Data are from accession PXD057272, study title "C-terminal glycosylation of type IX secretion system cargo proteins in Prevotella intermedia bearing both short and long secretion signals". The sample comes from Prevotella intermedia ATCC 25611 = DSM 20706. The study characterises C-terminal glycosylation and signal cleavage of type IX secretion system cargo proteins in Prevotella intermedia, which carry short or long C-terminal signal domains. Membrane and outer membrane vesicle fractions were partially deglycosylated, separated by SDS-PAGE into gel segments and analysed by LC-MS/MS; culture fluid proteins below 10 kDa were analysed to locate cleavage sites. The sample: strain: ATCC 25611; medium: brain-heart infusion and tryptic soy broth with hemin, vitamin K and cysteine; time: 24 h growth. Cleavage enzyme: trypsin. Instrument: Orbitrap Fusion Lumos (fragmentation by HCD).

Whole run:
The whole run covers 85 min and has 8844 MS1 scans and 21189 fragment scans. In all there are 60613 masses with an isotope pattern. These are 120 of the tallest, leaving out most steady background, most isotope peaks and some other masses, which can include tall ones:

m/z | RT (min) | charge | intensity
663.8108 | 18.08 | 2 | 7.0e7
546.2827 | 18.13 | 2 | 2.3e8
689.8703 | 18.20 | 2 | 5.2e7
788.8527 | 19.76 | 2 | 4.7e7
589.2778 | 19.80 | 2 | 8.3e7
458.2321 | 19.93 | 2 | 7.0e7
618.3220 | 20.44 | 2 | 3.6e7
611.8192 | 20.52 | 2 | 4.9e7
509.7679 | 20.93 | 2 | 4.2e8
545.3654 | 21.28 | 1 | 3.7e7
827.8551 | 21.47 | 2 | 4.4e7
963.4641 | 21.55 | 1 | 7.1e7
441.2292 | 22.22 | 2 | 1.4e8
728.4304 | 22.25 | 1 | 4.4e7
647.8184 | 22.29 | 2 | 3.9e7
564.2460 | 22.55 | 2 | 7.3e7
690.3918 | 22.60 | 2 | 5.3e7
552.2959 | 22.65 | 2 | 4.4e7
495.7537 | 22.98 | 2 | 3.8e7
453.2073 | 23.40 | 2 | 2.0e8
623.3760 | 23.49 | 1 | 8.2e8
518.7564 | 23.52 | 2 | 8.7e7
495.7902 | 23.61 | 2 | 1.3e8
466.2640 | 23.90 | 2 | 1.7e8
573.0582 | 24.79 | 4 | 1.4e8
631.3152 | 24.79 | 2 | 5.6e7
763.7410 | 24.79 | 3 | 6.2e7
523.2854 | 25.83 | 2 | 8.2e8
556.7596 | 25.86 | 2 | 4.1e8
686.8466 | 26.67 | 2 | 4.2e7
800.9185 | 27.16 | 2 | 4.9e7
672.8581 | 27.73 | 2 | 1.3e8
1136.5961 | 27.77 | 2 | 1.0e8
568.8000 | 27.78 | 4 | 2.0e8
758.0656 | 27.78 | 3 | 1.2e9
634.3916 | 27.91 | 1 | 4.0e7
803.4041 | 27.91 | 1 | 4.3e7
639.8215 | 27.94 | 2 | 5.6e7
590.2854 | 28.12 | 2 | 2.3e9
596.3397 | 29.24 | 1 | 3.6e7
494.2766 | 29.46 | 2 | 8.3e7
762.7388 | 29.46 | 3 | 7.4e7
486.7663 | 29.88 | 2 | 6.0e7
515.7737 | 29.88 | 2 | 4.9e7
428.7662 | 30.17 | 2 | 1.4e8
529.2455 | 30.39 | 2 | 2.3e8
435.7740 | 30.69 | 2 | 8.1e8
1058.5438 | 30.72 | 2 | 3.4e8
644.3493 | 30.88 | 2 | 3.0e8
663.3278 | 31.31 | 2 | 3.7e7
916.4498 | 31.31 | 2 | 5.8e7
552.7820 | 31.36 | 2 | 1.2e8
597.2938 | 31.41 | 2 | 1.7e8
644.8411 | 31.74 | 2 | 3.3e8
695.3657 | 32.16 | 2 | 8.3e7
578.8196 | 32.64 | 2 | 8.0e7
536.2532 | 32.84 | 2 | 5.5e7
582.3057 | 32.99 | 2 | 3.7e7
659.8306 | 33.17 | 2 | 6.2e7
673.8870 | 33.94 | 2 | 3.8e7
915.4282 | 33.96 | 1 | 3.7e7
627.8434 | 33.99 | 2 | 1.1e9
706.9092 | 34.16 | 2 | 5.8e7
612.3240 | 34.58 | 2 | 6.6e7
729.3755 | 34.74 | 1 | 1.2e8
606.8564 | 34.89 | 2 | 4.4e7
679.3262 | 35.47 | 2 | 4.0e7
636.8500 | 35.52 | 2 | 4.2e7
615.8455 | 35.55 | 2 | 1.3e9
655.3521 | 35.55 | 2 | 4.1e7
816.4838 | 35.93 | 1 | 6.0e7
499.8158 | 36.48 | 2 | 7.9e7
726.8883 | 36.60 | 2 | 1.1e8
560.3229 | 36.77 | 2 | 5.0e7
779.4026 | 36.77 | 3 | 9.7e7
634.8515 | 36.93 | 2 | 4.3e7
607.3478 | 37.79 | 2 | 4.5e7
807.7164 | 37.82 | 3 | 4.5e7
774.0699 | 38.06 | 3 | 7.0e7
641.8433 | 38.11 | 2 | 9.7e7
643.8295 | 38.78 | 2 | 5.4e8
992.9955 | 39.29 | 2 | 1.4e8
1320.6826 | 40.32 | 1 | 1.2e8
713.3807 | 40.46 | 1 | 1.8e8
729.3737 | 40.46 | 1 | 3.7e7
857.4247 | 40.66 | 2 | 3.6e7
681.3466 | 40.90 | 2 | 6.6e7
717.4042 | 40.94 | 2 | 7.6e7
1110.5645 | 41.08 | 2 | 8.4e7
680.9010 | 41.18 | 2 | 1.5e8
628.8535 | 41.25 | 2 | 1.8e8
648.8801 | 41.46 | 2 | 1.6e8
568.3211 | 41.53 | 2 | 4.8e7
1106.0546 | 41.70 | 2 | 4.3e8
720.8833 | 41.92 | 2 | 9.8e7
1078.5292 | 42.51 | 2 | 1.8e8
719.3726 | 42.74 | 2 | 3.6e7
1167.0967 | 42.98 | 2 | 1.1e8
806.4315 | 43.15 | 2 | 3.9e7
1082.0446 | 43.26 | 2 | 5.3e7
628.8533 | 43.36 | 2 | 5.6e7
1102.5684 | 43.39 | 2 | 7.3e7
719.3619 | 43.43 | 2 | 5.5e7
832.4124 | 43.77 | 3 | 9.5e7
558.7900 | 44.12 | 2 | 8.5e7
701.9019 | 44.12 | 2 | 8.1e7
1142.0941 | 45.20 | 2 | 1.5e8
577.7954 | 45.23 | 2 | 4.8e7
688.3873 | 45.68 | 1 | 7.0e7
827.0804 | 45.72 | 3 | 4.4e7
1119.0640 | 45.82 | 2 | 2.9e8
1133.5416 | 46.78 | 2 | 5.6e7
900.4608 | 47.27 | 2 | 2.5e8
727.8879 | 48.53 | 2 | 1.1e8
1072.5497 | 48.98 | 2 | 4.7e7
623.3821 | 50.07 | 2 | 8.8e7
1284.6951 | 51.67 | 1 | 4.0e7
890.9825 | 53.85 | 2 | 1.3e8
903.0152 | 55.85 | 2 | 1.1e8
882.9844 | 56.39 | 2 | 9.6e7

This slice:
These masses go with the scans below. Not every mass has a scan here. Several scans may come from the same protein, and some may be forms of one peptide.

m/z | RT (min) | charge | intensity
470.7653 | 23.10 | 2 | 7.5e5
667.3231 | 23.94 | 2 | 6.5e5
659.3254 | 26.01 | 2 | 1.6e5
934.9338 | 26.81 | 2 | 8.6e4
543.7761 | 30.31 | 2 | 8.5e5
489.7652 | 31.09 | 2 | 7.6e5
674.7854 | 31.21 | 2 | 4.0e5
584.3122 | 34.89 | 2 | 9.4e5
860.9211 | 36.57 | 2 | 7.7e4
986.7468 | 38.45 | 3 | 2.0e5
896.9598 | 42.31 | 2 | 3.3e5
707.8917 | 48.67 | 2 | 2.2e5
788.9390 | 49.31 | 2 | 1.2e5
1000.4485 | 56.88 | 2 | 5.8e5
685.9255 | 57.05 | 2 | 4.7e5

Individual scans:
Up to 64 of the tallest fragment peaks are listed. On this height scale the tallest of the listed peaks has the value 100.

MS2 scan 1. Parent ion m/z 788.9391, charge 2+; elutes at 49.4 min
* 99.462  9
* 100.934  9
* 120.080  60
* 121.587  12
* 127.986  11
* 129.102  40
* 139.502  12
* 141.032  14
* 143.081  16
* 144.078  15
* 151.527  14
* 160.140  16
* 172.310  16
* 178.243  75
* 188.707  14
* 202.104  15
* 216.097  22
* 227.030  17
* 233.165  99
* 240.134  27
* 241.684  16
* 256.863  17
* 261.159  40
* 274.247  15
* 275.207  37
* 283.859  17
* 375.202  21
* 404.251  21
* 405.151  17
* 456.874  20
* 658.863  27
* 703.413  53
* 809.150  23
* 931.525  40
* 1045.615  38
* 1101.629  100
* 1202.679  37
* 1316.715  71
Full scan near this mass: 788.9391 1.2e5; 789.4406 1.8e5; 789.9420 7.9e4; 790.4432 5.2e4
Proposed peptides:
* FLNTGILDWIEKK	99%
Protein: Alpha/beta hydrolase (CTM53_07080, A0AAJ3RTQ1)
Peaks accounted for:
y2 275.207
y3 404.251
y5 703.413
y7 931.525
y9 1101.629
y10 1202.679
y11 1316.715
y11(2+) 658.863
b2 261.159
b3 375.202
y1-H2O 129.102
a2 233.165
internal NT 216.097
imm F 120.080

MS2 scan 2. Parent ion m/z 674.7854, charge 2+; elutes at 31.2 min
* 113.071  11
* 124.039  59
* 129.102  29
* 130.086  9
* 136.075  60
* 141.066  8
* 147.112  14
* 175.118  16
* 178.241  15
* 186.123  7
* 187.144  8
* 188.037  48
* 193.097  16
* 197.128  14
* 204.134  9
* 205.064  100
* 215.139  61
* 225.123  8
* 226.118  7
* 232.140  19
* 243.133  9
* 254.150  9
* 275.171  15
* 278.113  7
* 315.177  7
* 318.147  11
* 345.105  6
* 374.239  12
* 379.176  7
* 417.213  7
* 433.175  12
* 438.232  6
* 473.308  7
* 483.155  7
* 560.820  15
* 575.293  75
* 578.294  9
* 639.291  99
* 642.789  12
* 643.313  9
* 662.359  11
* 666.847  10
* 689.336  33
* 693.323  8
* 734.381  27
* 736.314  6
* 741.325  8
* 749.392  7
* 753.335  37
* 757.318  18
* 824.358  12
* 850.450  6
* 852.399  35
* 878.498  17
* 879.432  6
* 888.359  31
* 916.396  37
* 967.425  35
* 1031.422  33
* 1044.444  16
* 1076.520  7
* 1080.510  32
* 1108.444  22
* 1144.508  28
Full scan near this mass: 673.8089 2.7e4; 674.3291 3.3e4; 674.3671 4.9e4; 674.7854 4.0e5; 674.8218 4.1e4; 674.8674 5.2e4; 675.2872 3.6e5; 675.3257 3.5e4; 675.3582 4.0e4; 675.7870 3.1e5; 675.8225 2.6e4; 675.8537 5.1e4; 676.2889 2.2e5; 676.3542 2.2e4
Proposed peptides:
* GM[Oxidation]LDYNPYM[Oxidation]GR	99%
Protein: Alpha/beta hydrolase (CTM53_07080, A0AAJ3RTQ1)
Peaks accounted for:
y1 175.118
y2 232.140
y3 379.176
y5 639.291
y6 753.335
y7 916.396
y8 1031.422
y9 1144.508
b2 205.064
b3 318.147
b4 433.175
y3-CH4SO 315.177
y5-CH4SO 575.293
y6-CH4SO 689.336
y6-NH3 736.314
y7-CH4SO 852.399
y8-CH4SO 967.425
y9-CH4SO 1080.510
b2-CH4SO 141.066
b3-CH4SO 254.150
prec-CH4SO(2+) 642.789
imm Y 136.075

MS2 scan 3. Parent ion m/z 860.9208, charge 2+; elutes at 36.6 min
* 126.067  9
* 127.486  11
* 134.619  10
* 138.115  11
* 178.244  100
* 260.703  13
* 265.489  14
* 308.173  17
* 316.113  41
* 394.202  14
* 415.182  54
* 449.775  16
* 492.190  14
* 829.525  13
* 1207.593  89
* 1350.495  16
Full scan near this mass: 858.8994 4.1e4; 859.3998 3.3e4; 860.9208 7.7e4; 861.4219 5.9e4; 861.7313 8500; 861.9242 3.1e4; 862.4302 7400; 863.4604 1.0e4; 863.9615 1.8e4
Proposed peptides:
* ADEVVPLSNAESAYQK	60%
* none of these	40%
Protein: Alpha/beta hydrolase (CTM53_07080, A0AAJ3RTQ1), if the peptide is right
Peaks accounted for:
y11 1207.593
b3 316.113
b4 415.182

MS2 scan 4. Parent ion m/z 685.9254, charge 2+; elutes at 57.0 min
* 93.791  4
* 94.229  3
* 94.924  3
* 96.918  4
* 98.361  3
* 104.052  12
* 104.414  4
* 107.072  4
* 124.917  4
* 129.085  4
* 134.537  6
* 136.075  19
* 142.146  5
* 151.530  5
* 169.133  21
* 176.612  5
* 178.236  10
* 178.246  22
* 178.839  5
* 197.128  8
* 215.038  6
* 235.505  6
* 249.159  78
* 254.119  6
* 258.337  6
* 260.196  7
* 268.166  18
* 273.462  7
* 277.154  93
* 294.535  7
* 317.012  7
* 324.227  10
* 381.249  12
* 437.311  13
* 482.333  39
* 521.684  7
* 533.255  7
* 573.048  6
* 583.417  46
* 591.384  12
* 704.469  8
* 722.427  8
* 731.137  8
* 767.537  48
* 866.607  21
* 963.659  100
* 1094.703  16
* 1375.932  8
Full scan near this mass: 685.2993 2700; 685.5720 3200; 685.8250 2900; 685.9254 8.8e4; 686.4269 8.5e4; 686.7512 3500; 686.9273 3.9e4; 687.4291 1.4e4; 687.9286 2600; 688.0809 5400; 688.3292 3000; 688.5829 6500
Proposed peptides:
* IYMPVALPLIIK	99%
Protein: Alpha/beta hydrolase (CTM53_07080, A0AAJ3RTQ1)
Peaks accounted for:
y2 260.196
y5 583.417
y7 767.537
y8 866.607
y9 963.659
y9(2+) 482.333
y10 1094.703
b2 277.154
a2 249.159
internal PV-CO 169.133
internal PV 197.128
internal PVA 268.166
internal LPL 324.227
internal PVAL 381.249
internal LPLI 437.311
internal PVALPL 591.384
imm M 104.052
imm Y 136.075

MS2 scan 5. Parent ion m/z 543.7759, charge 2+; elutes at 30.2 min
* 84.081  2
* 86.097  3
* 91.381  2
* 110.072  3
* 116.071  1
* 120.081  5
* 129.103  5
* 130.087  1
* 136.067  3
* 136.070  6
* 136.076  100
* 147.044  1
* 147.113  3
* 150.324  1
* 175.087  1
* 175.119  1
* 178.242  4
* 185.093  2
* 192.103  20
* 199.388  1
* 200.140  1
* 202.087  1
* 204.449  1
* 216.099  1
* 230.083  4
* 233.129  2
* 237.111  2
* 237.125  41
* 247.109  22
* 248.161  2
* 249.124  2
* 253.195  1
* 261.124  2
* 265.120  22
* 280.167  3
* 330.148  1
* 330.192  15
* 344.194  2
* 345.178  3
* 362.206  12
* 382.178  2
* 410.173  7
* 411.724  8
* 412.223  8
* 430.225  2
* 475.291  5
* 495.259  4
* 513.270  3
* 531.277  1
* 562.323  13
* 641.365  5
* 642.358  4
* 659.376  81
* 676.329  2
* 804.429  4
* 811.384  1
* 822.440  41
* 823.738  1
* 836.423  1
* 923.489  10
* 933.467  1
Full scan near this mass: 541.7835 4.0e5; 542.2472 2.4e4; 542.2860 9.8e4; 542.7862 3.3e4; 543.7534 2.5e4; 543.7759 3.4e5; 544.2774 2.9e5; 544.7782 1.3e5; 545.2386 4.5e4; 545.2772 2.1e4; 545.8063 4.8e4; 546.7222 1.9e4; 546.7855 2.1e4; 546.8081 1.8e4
Proposed peptides:
* YTYPSINTK	99%
Protein: Alpha/beta hydrolase (CTM53_07080, A0AAJ3RTQ1)
Peaks accounted for:
y1 147.113
y2 248.161
y3 362.206
y4 475.291
y5 562.323
y6 659.376
y6(2+) 330.192
y7 822.440
y7(2+) 411.724
y8 923.489
b2 265.120
y1-H2O 129.103
y1-NH3 130.087
y3-H2O 344.194
y3-NH3 345.178
y6-H2O 641.365
y7-H2O 804.429
b2-H2O 247.109
b3-H2O 410.173
a2 237.125
internal PS 185.093
internal NT 216.099
internal YP-CO 233.129
internal YP 261.124
internal PSIN 412.223
internal PSINT 513.270
imm K-NH3 84.081
imm L/I 86.097
imm Y 136.076

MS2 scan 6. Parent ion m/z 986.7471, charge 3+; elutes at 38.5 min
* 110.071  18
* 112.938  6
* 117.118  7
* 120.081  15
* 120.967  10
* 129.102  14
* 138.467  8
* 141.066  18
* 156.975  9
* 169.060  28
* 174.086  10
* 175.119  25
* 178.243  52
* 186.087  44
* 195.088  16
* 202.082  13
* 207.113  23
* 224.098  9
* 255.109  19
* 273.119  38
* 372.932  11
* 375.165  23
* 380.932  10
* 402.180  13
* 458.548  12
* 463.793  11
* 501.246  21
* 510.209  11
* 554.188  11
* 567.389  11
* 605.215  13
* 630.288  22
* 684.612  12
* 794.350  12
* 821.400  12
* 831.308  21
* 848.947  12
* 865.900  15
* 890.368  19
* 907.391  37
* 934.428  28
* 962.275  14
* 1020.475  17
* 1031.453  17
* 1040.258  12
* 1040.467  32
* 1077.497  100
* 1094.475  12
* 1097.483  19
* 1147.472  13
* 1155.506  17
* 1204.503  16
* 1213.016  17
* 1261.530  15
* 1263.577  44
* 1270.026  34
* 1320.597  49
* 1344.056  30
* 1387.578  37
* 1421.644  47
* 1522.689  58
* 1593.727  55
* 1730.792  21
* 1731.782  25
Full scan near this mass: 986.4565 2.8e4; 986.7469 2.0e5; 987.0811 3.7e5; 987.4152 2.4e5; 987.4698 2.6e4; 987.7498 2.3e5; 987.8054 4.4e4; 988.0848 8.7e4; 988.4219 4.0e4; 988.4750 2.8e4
Proposed peptides:
* ANSFDDDNPDHHATTGWGLNYEYYR	99%
Protein: Alpha/beta hydrolase (CTM53_07080, A0AAJ3RTQ1)
Peaks accounted for:
y1 175.119
y3 501.246
y4 630.288
y6 907.391
y7 1020.475
y8 1077.497
y9 1263.577
y10 1320.597
y11 1421.644
y12 1522.689
y13 1593.727
y14 1730.792
y14(2+) 865.900
y15(2+) 934.428
y17(2+) 1040.467
y18(2+) 1097.483
y21(2+) 1270.026
b2 186.087
b3 273.119
y6-NH3 890.368
y17-H2O(2+) 1031.453
b2-NH3 169.060
b3-H2O 255.109
b4-H2O 402.180
internal NS-CO 174.086
internal NS 202.082
imm H 110.071
imm F 120.081
y14 13C 1731.782

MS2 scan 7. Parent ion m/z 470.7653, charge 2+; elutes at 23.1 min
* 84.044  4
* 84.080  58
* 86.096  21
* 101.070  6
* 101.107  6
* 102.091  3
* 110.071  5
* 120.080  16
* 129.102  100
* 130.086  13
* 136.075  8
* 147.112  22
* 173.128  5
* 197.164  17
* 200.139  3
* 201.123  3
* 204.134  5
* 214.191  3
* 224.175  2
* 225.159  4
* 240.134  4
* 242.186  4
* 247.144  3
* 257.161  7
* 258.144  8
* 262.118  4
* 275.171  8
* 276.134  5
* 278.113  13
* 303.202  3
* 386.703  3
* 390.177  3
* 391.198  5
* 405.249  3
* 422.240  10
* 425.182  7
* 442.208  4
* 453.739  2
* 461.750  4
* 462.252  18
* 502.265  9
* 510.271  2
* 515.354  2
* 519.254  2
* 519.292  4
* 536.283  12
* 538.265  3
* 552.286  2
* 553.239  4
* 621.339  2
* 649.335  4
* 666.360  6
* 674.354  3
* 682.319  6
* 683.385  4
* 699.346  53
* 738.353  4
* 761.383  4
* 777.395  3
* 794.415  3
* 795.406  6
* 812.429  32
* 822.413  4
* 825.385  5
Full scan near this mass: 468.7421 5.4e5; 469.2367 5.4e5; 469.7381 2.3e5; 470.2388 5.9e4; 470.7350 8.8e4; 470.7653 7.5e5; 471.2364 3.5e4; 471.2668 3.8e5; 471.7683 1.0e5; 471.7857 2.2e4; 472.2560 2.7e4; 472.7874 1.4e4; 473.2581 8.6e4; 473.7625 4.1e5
Proposed peptides:
* KIYNFQK	99%
Protein: Alpha/beta hydrolase (CTM53_07080, A0AAJ3RTQ1)
Peaks accounted for:
y1 147.112
y2 275.171
y3 422.240
y4 536.283
y5 699.346
y6 812.429
b2 242.186
b3 405.249
b4 519.292
b5 666.360
b6 794.415
y1-H2O 129.102
y1-NH3 130.086
y2-H2O 257.161
y2-NH3 258.144
y4-NH3 519.254
y5-NH3 682.319
y6-NH3 795.406
b2-H2O 224.175
b2-NH3 225.159
b4-NH3 502.265
b5-NH3 649.335
b6-NH3 777.395
a1 101.107
a2 214.191
prec-NH3(2+) 462.252
internal NF 262.118
internal FQ 276.134
internal YN 278.113
internal NFQ 390.177
internal IYN 391.198
internal YNF 425.182
internal IYNF 538.265
internal YNFQ 553.239
imm Q-NH3 84.044
imm K-NH3 84.080
imm L/I 86.096
imm Q 101.070
imm F 120.080
imm Y 136.075

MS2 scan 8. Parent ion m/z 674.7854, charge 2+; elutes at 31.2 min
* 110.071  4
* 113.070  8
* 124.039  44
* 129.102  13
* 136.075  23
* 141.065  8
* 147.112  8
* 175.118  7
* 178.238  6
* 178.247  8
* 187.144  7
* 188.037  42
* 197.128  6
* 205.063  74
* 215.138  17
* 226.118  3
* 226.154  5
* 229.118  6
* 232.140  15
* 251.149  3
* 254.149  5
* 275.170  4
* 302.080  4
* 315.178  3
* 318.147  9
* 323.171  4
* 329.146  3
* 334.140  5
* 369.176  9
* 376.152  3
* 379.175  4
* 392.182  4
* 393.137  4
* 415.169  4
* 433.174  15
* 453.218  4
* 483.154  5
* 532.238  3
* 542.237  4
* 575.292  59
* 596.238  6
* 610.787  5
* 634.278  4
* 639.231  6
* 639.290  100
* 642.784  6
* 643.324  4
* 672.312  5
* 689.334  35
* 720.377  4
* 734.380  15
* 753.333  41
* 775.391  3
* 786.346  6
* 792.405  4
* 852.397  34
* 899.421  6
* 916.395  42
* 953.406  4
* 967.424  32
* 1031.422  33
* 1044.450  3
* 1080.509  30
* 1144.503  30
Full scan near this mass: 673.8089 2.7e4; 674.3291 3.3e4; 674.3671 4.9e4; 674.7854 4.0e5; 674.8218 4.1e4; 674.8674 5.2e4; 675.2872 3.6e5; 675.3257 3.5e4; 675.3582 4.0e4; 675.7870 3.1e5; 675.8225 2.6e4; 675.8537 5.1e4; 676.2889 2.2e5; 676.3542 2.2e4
Same precursor as scan 2 and at about the same time. Shared peaks include that scan's y1, y2, y3, y5, y6, y7, y8 and y9.
Proposed peptides:
* GM[Oxidation]LDYNPYM[Oxidation]GR	99%
Protein: Alpha/beta hydrolase (CTM53_07080, A0AAJ3RTQ1)
Peaks accounted for:
y1 175.118
y2 232.140
y3 379.175
y4 542.237
y5 639.290
y6 753.333
y7 916.395
y8 1031.422
y9 1144.503
b2 205.063
b3 318.147
b4 433.174
b5 596.238
y3-CH4SO 315.178
y5-CH4SO 575.292
y6-CH4SO 689.334
y7-CH4SO 852.397
y8-CH4SO 967.424
y9-CH4SO 1080.509
b2-CH4SO 141.065
b3-CH4SO 254.149
b4-CH4SO 369.176
b5-CH4SO 532.238
prec-CH4SO(2+) 642.784
internal LD 229.118
internal M[Oxidation]LD 376.152
internal LDY 392.182
internal DYN 393.137
imm Y 136.075

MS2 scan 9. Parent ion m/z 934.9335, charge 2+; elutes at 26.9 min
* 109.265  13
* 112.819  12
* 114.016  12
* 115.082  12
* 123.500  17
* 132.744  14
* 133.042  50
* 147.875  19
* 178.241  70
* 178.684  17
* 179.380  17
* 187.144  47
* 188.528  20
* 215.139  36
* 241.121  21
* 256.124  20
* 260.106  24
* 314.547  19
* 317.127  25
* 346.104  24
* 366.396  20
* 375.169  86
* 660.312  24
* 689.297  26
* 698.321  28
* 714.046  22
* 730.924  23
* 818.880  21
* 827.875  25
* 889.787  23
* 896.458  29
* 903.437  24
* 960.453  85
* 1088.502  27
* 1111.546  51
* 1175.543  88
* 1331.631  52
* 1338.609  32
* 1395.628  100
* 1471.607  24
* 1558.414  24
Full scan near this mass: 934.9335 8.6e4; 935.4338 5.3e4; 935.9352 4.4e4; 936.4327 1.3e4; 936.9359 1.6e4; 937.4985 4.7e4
Proposed peptides:
* TIC[Carbamidomethyl]VGYSQGGSVAM[Oxidation]ASHK	99%
Protein: Alpha/beta hydrolase (CTM53_07080, A0AAJ3RTQ1)
Peaks accounted for:
y6 660.312
y9 903.437
y10 960.453
y11 1088.502
y12 1175.543
y13 1338.609
y14 1395.628
y14(2+) 698.321
y16(2+) 827.875
b2 215.139
b3 375.169
y10-CH4SO 896.458
y12-CH4SO 1111.546
y14-CH4SO 1331.631
a2 187.144
internal C[Carbamidomethyl]V 260.106
internal C[Carbamidomethyl]VG 317.127
imm C(cam) 133.042

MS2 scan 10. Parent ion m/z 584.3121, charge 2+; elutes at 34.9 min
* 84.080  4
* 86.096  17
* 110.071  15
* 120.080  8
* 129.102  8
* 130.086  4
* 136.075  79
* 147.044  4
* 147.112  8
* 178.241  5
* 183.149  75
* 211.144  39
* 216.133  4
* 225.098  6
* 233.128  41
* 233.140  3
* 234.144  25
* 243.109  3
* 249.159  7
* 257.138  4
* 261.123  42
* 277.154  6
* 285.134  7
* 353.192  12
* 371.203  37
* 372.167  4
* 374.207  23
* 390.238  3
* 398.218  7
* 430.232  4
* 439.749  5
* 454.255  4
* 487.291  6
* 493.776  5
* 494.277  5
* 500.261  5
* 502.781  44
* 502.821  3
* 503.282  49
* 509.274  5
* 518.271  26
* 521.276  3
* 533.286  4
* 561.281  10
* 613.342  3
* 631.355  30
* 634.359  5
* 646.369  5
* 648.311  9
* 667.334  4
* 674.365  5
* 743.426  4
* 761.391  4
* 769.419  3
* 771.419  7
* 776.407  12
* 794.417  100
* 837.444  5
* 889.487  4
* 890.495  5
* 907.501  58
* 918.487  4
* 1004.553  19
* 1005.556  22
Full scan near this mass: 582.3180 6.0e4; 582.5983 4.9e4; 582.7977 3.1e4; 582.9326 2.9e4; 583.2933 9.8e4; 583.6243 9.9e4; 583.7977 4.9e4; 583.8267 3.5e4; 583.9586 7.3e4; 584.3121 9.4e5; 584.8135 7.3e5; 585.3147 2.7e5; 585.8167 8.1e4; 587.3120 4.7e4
Proposed peptides:
* YPIYLFHSK	99%
Protein: Alpha/beta hydrolase (CTM53_07080, A0AAJ3RTQ1)
Peaks accounted for:
y1 147.112
y2 234.144
y3 371.203
y4 518.271
y5 631.355
y6 794.417
y7 907.501
y7(2+) 454.255
y8 1004.553
y8(2+) 502.781
b2 261.123
b3 374.207
y1-H2O 129.102
y1-NH3 130.086
y2-H2O 216.133
y3-H2O 353.192
y4-H2O 500.261
y5-H2O 613.342
y6-H2O 776.407
y7-H2O 889.487
y8-H2O(2+) 493.776
a2 233.128
internal PI-CO 183.149
internal PI 211.144
internal HS 225.098
internal IY-CO 249.159
internal FH-CO 257.138
internal IY 277.154
internal FH 285.134
internal FHS 372.167
internal IYL 390.238
internal LFH 398.218
internal PIYL 487.291
internal YLFH 561.281
internal PIYLF 634.359
internal PIYLFH 771.419
imm K-NH3 84.080
imm L/I 86.096
imm H 110.071
imm F 120.080
imm Y 136.075
y8-H2O(2+) 13C 494.277
y8(2+) 13C 503.282
y7-H2O 13C 890.495
y8 13C 1005.556

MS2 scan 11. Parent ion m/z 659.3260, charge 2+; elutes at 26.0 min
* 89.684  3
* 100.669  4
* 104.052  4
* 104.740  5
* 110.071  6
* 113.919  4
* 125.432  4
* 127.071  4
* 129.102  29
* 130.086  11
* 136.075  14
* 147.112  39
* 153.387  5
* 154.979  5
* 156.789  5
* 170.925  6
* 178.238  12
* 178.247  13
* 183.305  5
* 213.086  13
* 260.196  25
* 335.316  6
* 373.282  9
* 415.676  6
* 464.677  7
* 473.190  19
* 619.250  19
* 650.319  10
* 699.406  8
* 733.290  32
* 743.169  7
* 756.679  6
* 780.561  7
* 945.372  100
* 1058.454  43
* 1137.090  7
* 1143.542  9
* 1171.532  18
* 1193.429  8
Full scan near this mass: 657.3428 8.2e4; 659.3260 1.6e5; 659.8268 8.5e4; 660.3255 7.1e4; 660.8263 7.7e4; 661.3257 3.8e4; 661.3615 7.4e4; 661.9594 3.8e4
Proposed peptides:
* MRTDDNPDIIK	99%
Protein: Alpha/beta hydrolase (CTM53_07080, A0AAJ3RTQ1)
Peaks accounted for:
y1 147.112
y2 260.196
y3 373.282
y6 699.406
b5 619.250
b6 733.290
b7(2+) 415.676
b8 945.372
b8(2+) 473.190
b9 1058.454
b10 1171.532
y1-H2O 129.102
y1-NH3 130.086
b8-NH3(2+) 464.677
a10 1143.542
prec-H2O(2+) 650.319
internal PD 213.086
imm M 104.052

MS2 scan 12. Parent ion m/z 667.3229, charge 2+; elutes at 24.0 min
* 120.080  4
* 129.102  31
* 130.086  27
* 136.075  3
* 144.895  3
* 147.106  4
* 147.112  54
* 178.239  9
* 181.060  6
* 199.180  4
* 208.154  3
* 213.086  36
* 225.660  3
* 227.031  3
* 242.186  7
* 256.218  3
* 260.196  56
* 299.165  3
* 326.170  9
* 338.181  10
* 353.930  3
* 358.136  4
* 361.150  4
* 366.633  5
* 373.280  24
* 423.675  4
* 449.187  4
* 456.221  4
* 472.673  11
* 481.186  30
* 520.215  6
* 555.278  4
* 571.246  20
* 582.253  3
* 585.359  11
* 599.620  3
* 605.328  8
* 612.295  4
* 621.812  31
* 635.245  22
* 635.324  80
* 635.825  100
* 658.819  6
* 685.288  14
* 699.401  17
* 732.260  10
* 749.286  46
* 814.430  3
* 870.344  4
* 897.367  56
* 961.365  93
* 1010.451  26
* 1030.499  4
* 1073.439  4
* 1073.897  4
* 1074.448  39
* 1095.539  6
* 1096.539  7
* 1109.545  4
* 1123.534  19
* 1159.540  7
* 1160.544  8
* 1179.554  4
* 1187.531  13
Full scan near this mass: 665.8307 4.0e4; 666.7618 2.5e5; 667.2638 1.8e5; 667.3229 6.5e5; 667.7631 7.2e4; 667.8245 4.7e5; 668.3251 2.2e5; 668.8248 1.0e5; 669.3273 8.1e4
Against scan 11, the neutral mass is about 15.99 Da heavier. Shared peaks include that scan's y1, y2, y3 and y6. Moved by the same mass, divided by the ion's charge: scan 11's b5 to 635.245, b6 to 749.286, b7(2+) to 423.675, b8 to 961.365, b8(2+) to 481.186.
Proposed peptides:
* M[Oxidation]RTDDNPDIIK	99%
Protein: Alpha/beta hydrolase (CTM53_07080, A0AAJ3RTQ1)
Peaks accounted for:
y1 147.112
y2 260.196
y3 373.280
y5 585.359
y6 699.401
y7 814.430
y9 1030.499
b4 520.215
b5 635.245
b6 749.286
b7(2+) 423.675
b8 961.365
b8(2+) 481.186
b9 1074.448
b10 1187.531
y1-H2O 129.102
y1-NH3 130.086
y2-H2O 242.186
y8-H2O(2+) 456.221
b5-CH4SO 571.246
b6-CH4SO 685.288
b6-NH3 732.260
b6-NH3(2+) 366.633
b8-CH4SO 897.367
b8-NH3(2+) 472.673
b9-CH4SO 1010.451
b10-CH4SO 1123.534
a10 1159.540
prec-CH4SO(2+) 635.324
internal PD 213.086
internal PDI 326.170
prec-CH4SO(2+) 13C 635.825
a10 13C 1160.544

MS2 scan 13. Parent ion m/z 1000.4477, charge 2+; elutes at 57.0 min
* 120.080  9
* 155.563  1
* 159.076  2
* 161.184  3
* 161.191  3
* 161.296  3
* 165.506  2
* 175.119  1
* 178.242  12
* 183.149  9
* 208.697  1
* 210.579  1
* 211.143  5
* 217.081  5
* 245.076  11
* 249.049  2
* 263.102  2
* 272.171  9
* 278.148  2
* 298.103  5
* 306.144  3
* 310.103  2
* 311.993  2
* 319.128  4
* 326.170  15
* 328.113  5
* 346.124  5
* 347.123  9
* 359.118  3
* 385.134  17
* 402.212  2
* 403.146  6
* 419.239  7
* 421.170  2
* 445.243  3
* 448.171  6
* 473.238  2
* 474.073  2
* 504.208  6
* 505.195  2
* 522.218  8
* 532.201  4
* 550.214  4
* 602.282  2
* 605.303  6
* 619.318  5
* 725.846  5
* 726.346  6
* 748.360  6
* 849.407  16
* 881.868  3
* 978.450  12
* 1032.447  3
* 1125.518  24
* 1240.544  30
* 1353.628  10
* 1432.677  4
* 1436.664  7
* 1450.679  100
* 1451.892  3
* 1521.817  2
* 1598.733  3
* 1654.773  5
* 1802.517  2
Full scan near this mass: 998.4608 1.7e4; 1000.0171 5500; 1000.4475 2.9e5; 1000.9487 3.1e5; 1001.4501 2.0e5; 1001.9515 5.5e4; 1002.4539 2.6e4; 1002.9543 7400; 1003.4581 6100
Proposed peptides: no reliable match

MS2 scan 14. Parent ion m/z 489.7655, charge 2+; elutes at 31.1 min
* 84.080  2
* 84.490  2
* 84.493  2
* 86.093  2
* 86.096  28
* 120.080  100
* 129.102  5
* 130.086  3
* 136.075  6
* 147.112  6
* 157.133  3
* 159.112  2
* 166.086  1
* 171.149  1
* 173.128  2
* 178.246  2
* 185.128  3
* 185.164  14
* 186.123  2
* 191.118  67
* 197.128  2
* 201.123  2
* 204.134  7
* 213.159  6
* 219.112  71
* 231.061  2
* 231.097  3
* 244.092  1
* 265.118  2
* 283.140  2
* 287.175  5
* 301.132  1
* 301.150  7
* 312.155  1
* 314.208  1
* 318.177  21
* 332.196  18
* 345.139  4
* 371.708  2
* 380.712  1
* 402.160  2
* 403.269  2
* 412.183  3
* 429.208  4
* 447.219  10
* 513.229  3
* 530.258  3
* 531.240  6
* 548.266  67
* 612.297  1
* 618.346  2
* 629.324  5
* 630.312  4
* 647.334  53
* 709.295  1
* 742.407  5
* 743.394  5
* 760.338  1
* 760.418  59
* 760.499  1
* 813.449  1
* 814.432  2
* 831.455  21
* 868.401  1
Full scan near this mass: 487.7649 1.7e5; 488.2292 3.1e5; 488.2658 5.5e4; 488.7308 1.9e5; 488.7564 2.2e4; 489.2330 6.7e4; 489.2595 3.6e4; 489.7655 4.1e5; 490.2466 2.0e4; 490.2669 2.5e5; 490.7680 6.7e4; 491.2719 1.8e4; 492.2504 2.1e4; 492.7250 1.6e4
Proposed peptides:
* FALVTENGK	99%
Protein: Uncharacterized protein (D2S45_01195, A0A3R7VXC6)
Peaks accounted for:
y1 147.112
y2 204.134
y3 318.177
y4 447.219
y5 548.266
y6 647.334
y7 760.418
y7(2+) 380.712
y8 831.455
b2 219.112
b3 332.196
y1-H2O 129.102
y1-NH3 130.086
y2-H2O 186.123
y3-NH3 301.150
y4-H2O 429.208
y5-H2O 530.258
y5-NH3 531.240
y6-H2O 629.324
y6-NH3 630.312
y7-H2O 742.407
y7-NH3 743.394
y7-H2O(2+) 371.708
y8-H2O 813.449
y8-NH3 814.432
a2 191.118
internal AL-CO 157.133
internal VT-CO 173.128
internal AL 185.128
internal LV-CO 185.164
internal VT 201.123
internal LV 213.159
internal TE 231.097
internal EN 244.092
internal LVT 314.208
internal TEN 345.139
internal TENG 402.160
imm K-NH3 84.080
imm L/I 86.096
imm F 120.080

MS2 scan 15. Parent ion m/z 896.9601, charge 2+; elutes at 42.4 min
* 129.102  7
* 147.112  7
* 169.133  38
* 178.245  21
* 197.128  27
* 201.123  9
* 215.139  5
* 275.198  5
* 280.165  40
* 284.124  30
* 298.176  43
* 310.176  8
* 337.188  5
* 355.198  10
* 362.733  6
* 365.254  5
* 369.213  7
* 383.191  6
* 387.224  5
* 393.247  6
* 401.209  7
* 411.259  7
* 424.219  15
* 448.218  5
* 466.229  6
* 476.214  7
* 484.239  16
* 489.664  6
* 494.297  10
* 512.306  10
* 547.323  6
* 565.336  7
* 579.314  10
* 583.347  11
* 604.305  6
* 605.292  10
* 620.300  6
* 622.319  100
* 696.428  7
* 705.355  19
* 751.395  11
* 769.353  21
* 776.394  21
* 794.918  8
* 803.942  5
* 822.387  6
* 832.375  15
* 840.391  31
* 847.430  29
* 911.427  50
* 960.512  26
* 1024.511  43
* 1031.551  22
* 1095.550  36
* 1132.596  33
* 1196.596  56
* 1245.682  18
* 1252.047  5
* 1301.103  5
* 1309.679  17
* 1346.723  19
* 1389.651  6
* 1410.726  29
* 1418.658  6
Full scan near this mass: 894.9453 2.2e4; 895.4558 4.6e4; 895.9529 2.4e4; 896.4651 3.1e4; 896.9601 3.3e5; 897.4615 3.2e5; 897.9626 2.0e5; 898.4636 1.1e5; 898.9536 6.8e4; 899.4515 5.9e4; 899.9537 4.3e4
Proposed peptides:
* GEPVTLTALAAM[Oxidation]PTNYK	99%
Protein: Alpha/beta hydrolase (CTM53_07080, A0AAJ3RTQ1)
Peaks accounted for:
y1 147.112
y2 310.176
y3 424.219
y5 622.319
y6 769.353
y7 840.391
y8 911.427
y9 1024.511
y10 1095.550
y11 1196.596
y12 1309.679
y13 1410.726
b3 284.124
b4 383.191
b5 484.239
y1-H2O 129.102
y5-H2O 604.305
y5-NH3 605.292
y6-CH4SO 705.355
y7-CH4SO 776.394
y7-H2O 822.387
y8-CH4SO 847.430
y9-CH4SO 960.512
y10-CH4SO 1031.551
y11-CH4SO 1132.596
y12-CH4SO 1245.682
y13-CH4SO 1346.723
y15-H2O(2+) 794.918
b5-H2O 466.229
b6-H2O 579.314
b8-H2O 751.395
a4 355.198
internal PV-CO 169.133
internal PV 197.128
internal VT 201.123
internal TL 215.139
internal PVT-H2O 280.165
internal PVT 298.176
internal TLTA 387.224
internal PVTL 411.259
internal PTNY 476.214
internal PVTLT 512.306
internal PVTLTA 583.347

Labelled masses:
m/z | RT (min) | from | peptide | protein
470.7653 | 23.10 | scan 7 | KIYNFQK | Alpha/beta hydrolase (A0AAJ3RTQ1)
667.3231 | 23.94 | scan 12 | M[Oxidation]RTDDNPDIIK | Alpha/beta hydrolase (A0AAJ3RTQ1)
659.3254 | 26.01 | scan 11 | MRTDDNPDIIK | Alpha/beta hydrolase (A0AAJ3RTQ1)
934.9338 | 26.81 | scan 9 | TIC[Carbamidomethyl]VGYSQGGSVAM[Oxidation]ASHK | Alpha/beta hydrolase (A0AAJ3RTQ1)
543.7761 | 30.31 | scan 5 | YTYPSINTK | Alpha/beta hydrolase (A0AAJ3RTQ1)
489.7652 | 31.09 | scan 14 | FALVTENGK | Uncharacterized protein (A0A3R7VXC6)
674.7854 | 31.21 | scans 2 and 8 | GM[Oxidation]LDYNPYM[Oxidation]GR | Alpha/beta hydrolase (A0AAJ3RTQ1)
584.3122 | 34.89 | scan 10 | YPIYLFHSK | Alpha/beta hydrolase (A0AAJ3RTQ1)
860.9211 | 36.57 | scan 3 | ADEVVPLSNAESAYQK (uncertain) | Alpha/beta hydrolase (A0AAJ3RTQ1), if the peptide is right
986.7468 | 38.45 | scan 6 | ANSFDDDNPDHHATTGWGLNYEYYR | Alpha/beta hydrolase (A0AAJ3RTQ1)
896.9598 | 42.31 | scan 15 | GEPVTLTALAAM[Oxidation]PTNYK | Alpha/beta hydrolase (A0AAJ3RTQ1)
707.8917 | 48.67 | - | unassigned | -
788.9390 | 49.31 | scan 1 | FLNTGILDWIEKK | Alpha/beta hydrolase (A0AAJ3RTQ1)
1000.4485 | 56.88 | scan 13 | unassigned | -
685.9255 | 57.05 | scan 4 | IYMPVALPLIIK | Alpha/beta hydrolase (A0AAJ3RTQ1)

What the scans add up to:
- Scans 1, 2, 4, 5, 6, 7, 8, 9, 10, 11, 12 and 15: 10 peptides of Alpha/beta hydrolase (CTM53_07080, A0AAJ3RTQ1). These scans cover residues 64-114, 224-241, 279-301, 312-324, 337-343, 399-407 and 424-434 of its 479 residues. Scan 3 may belong here too.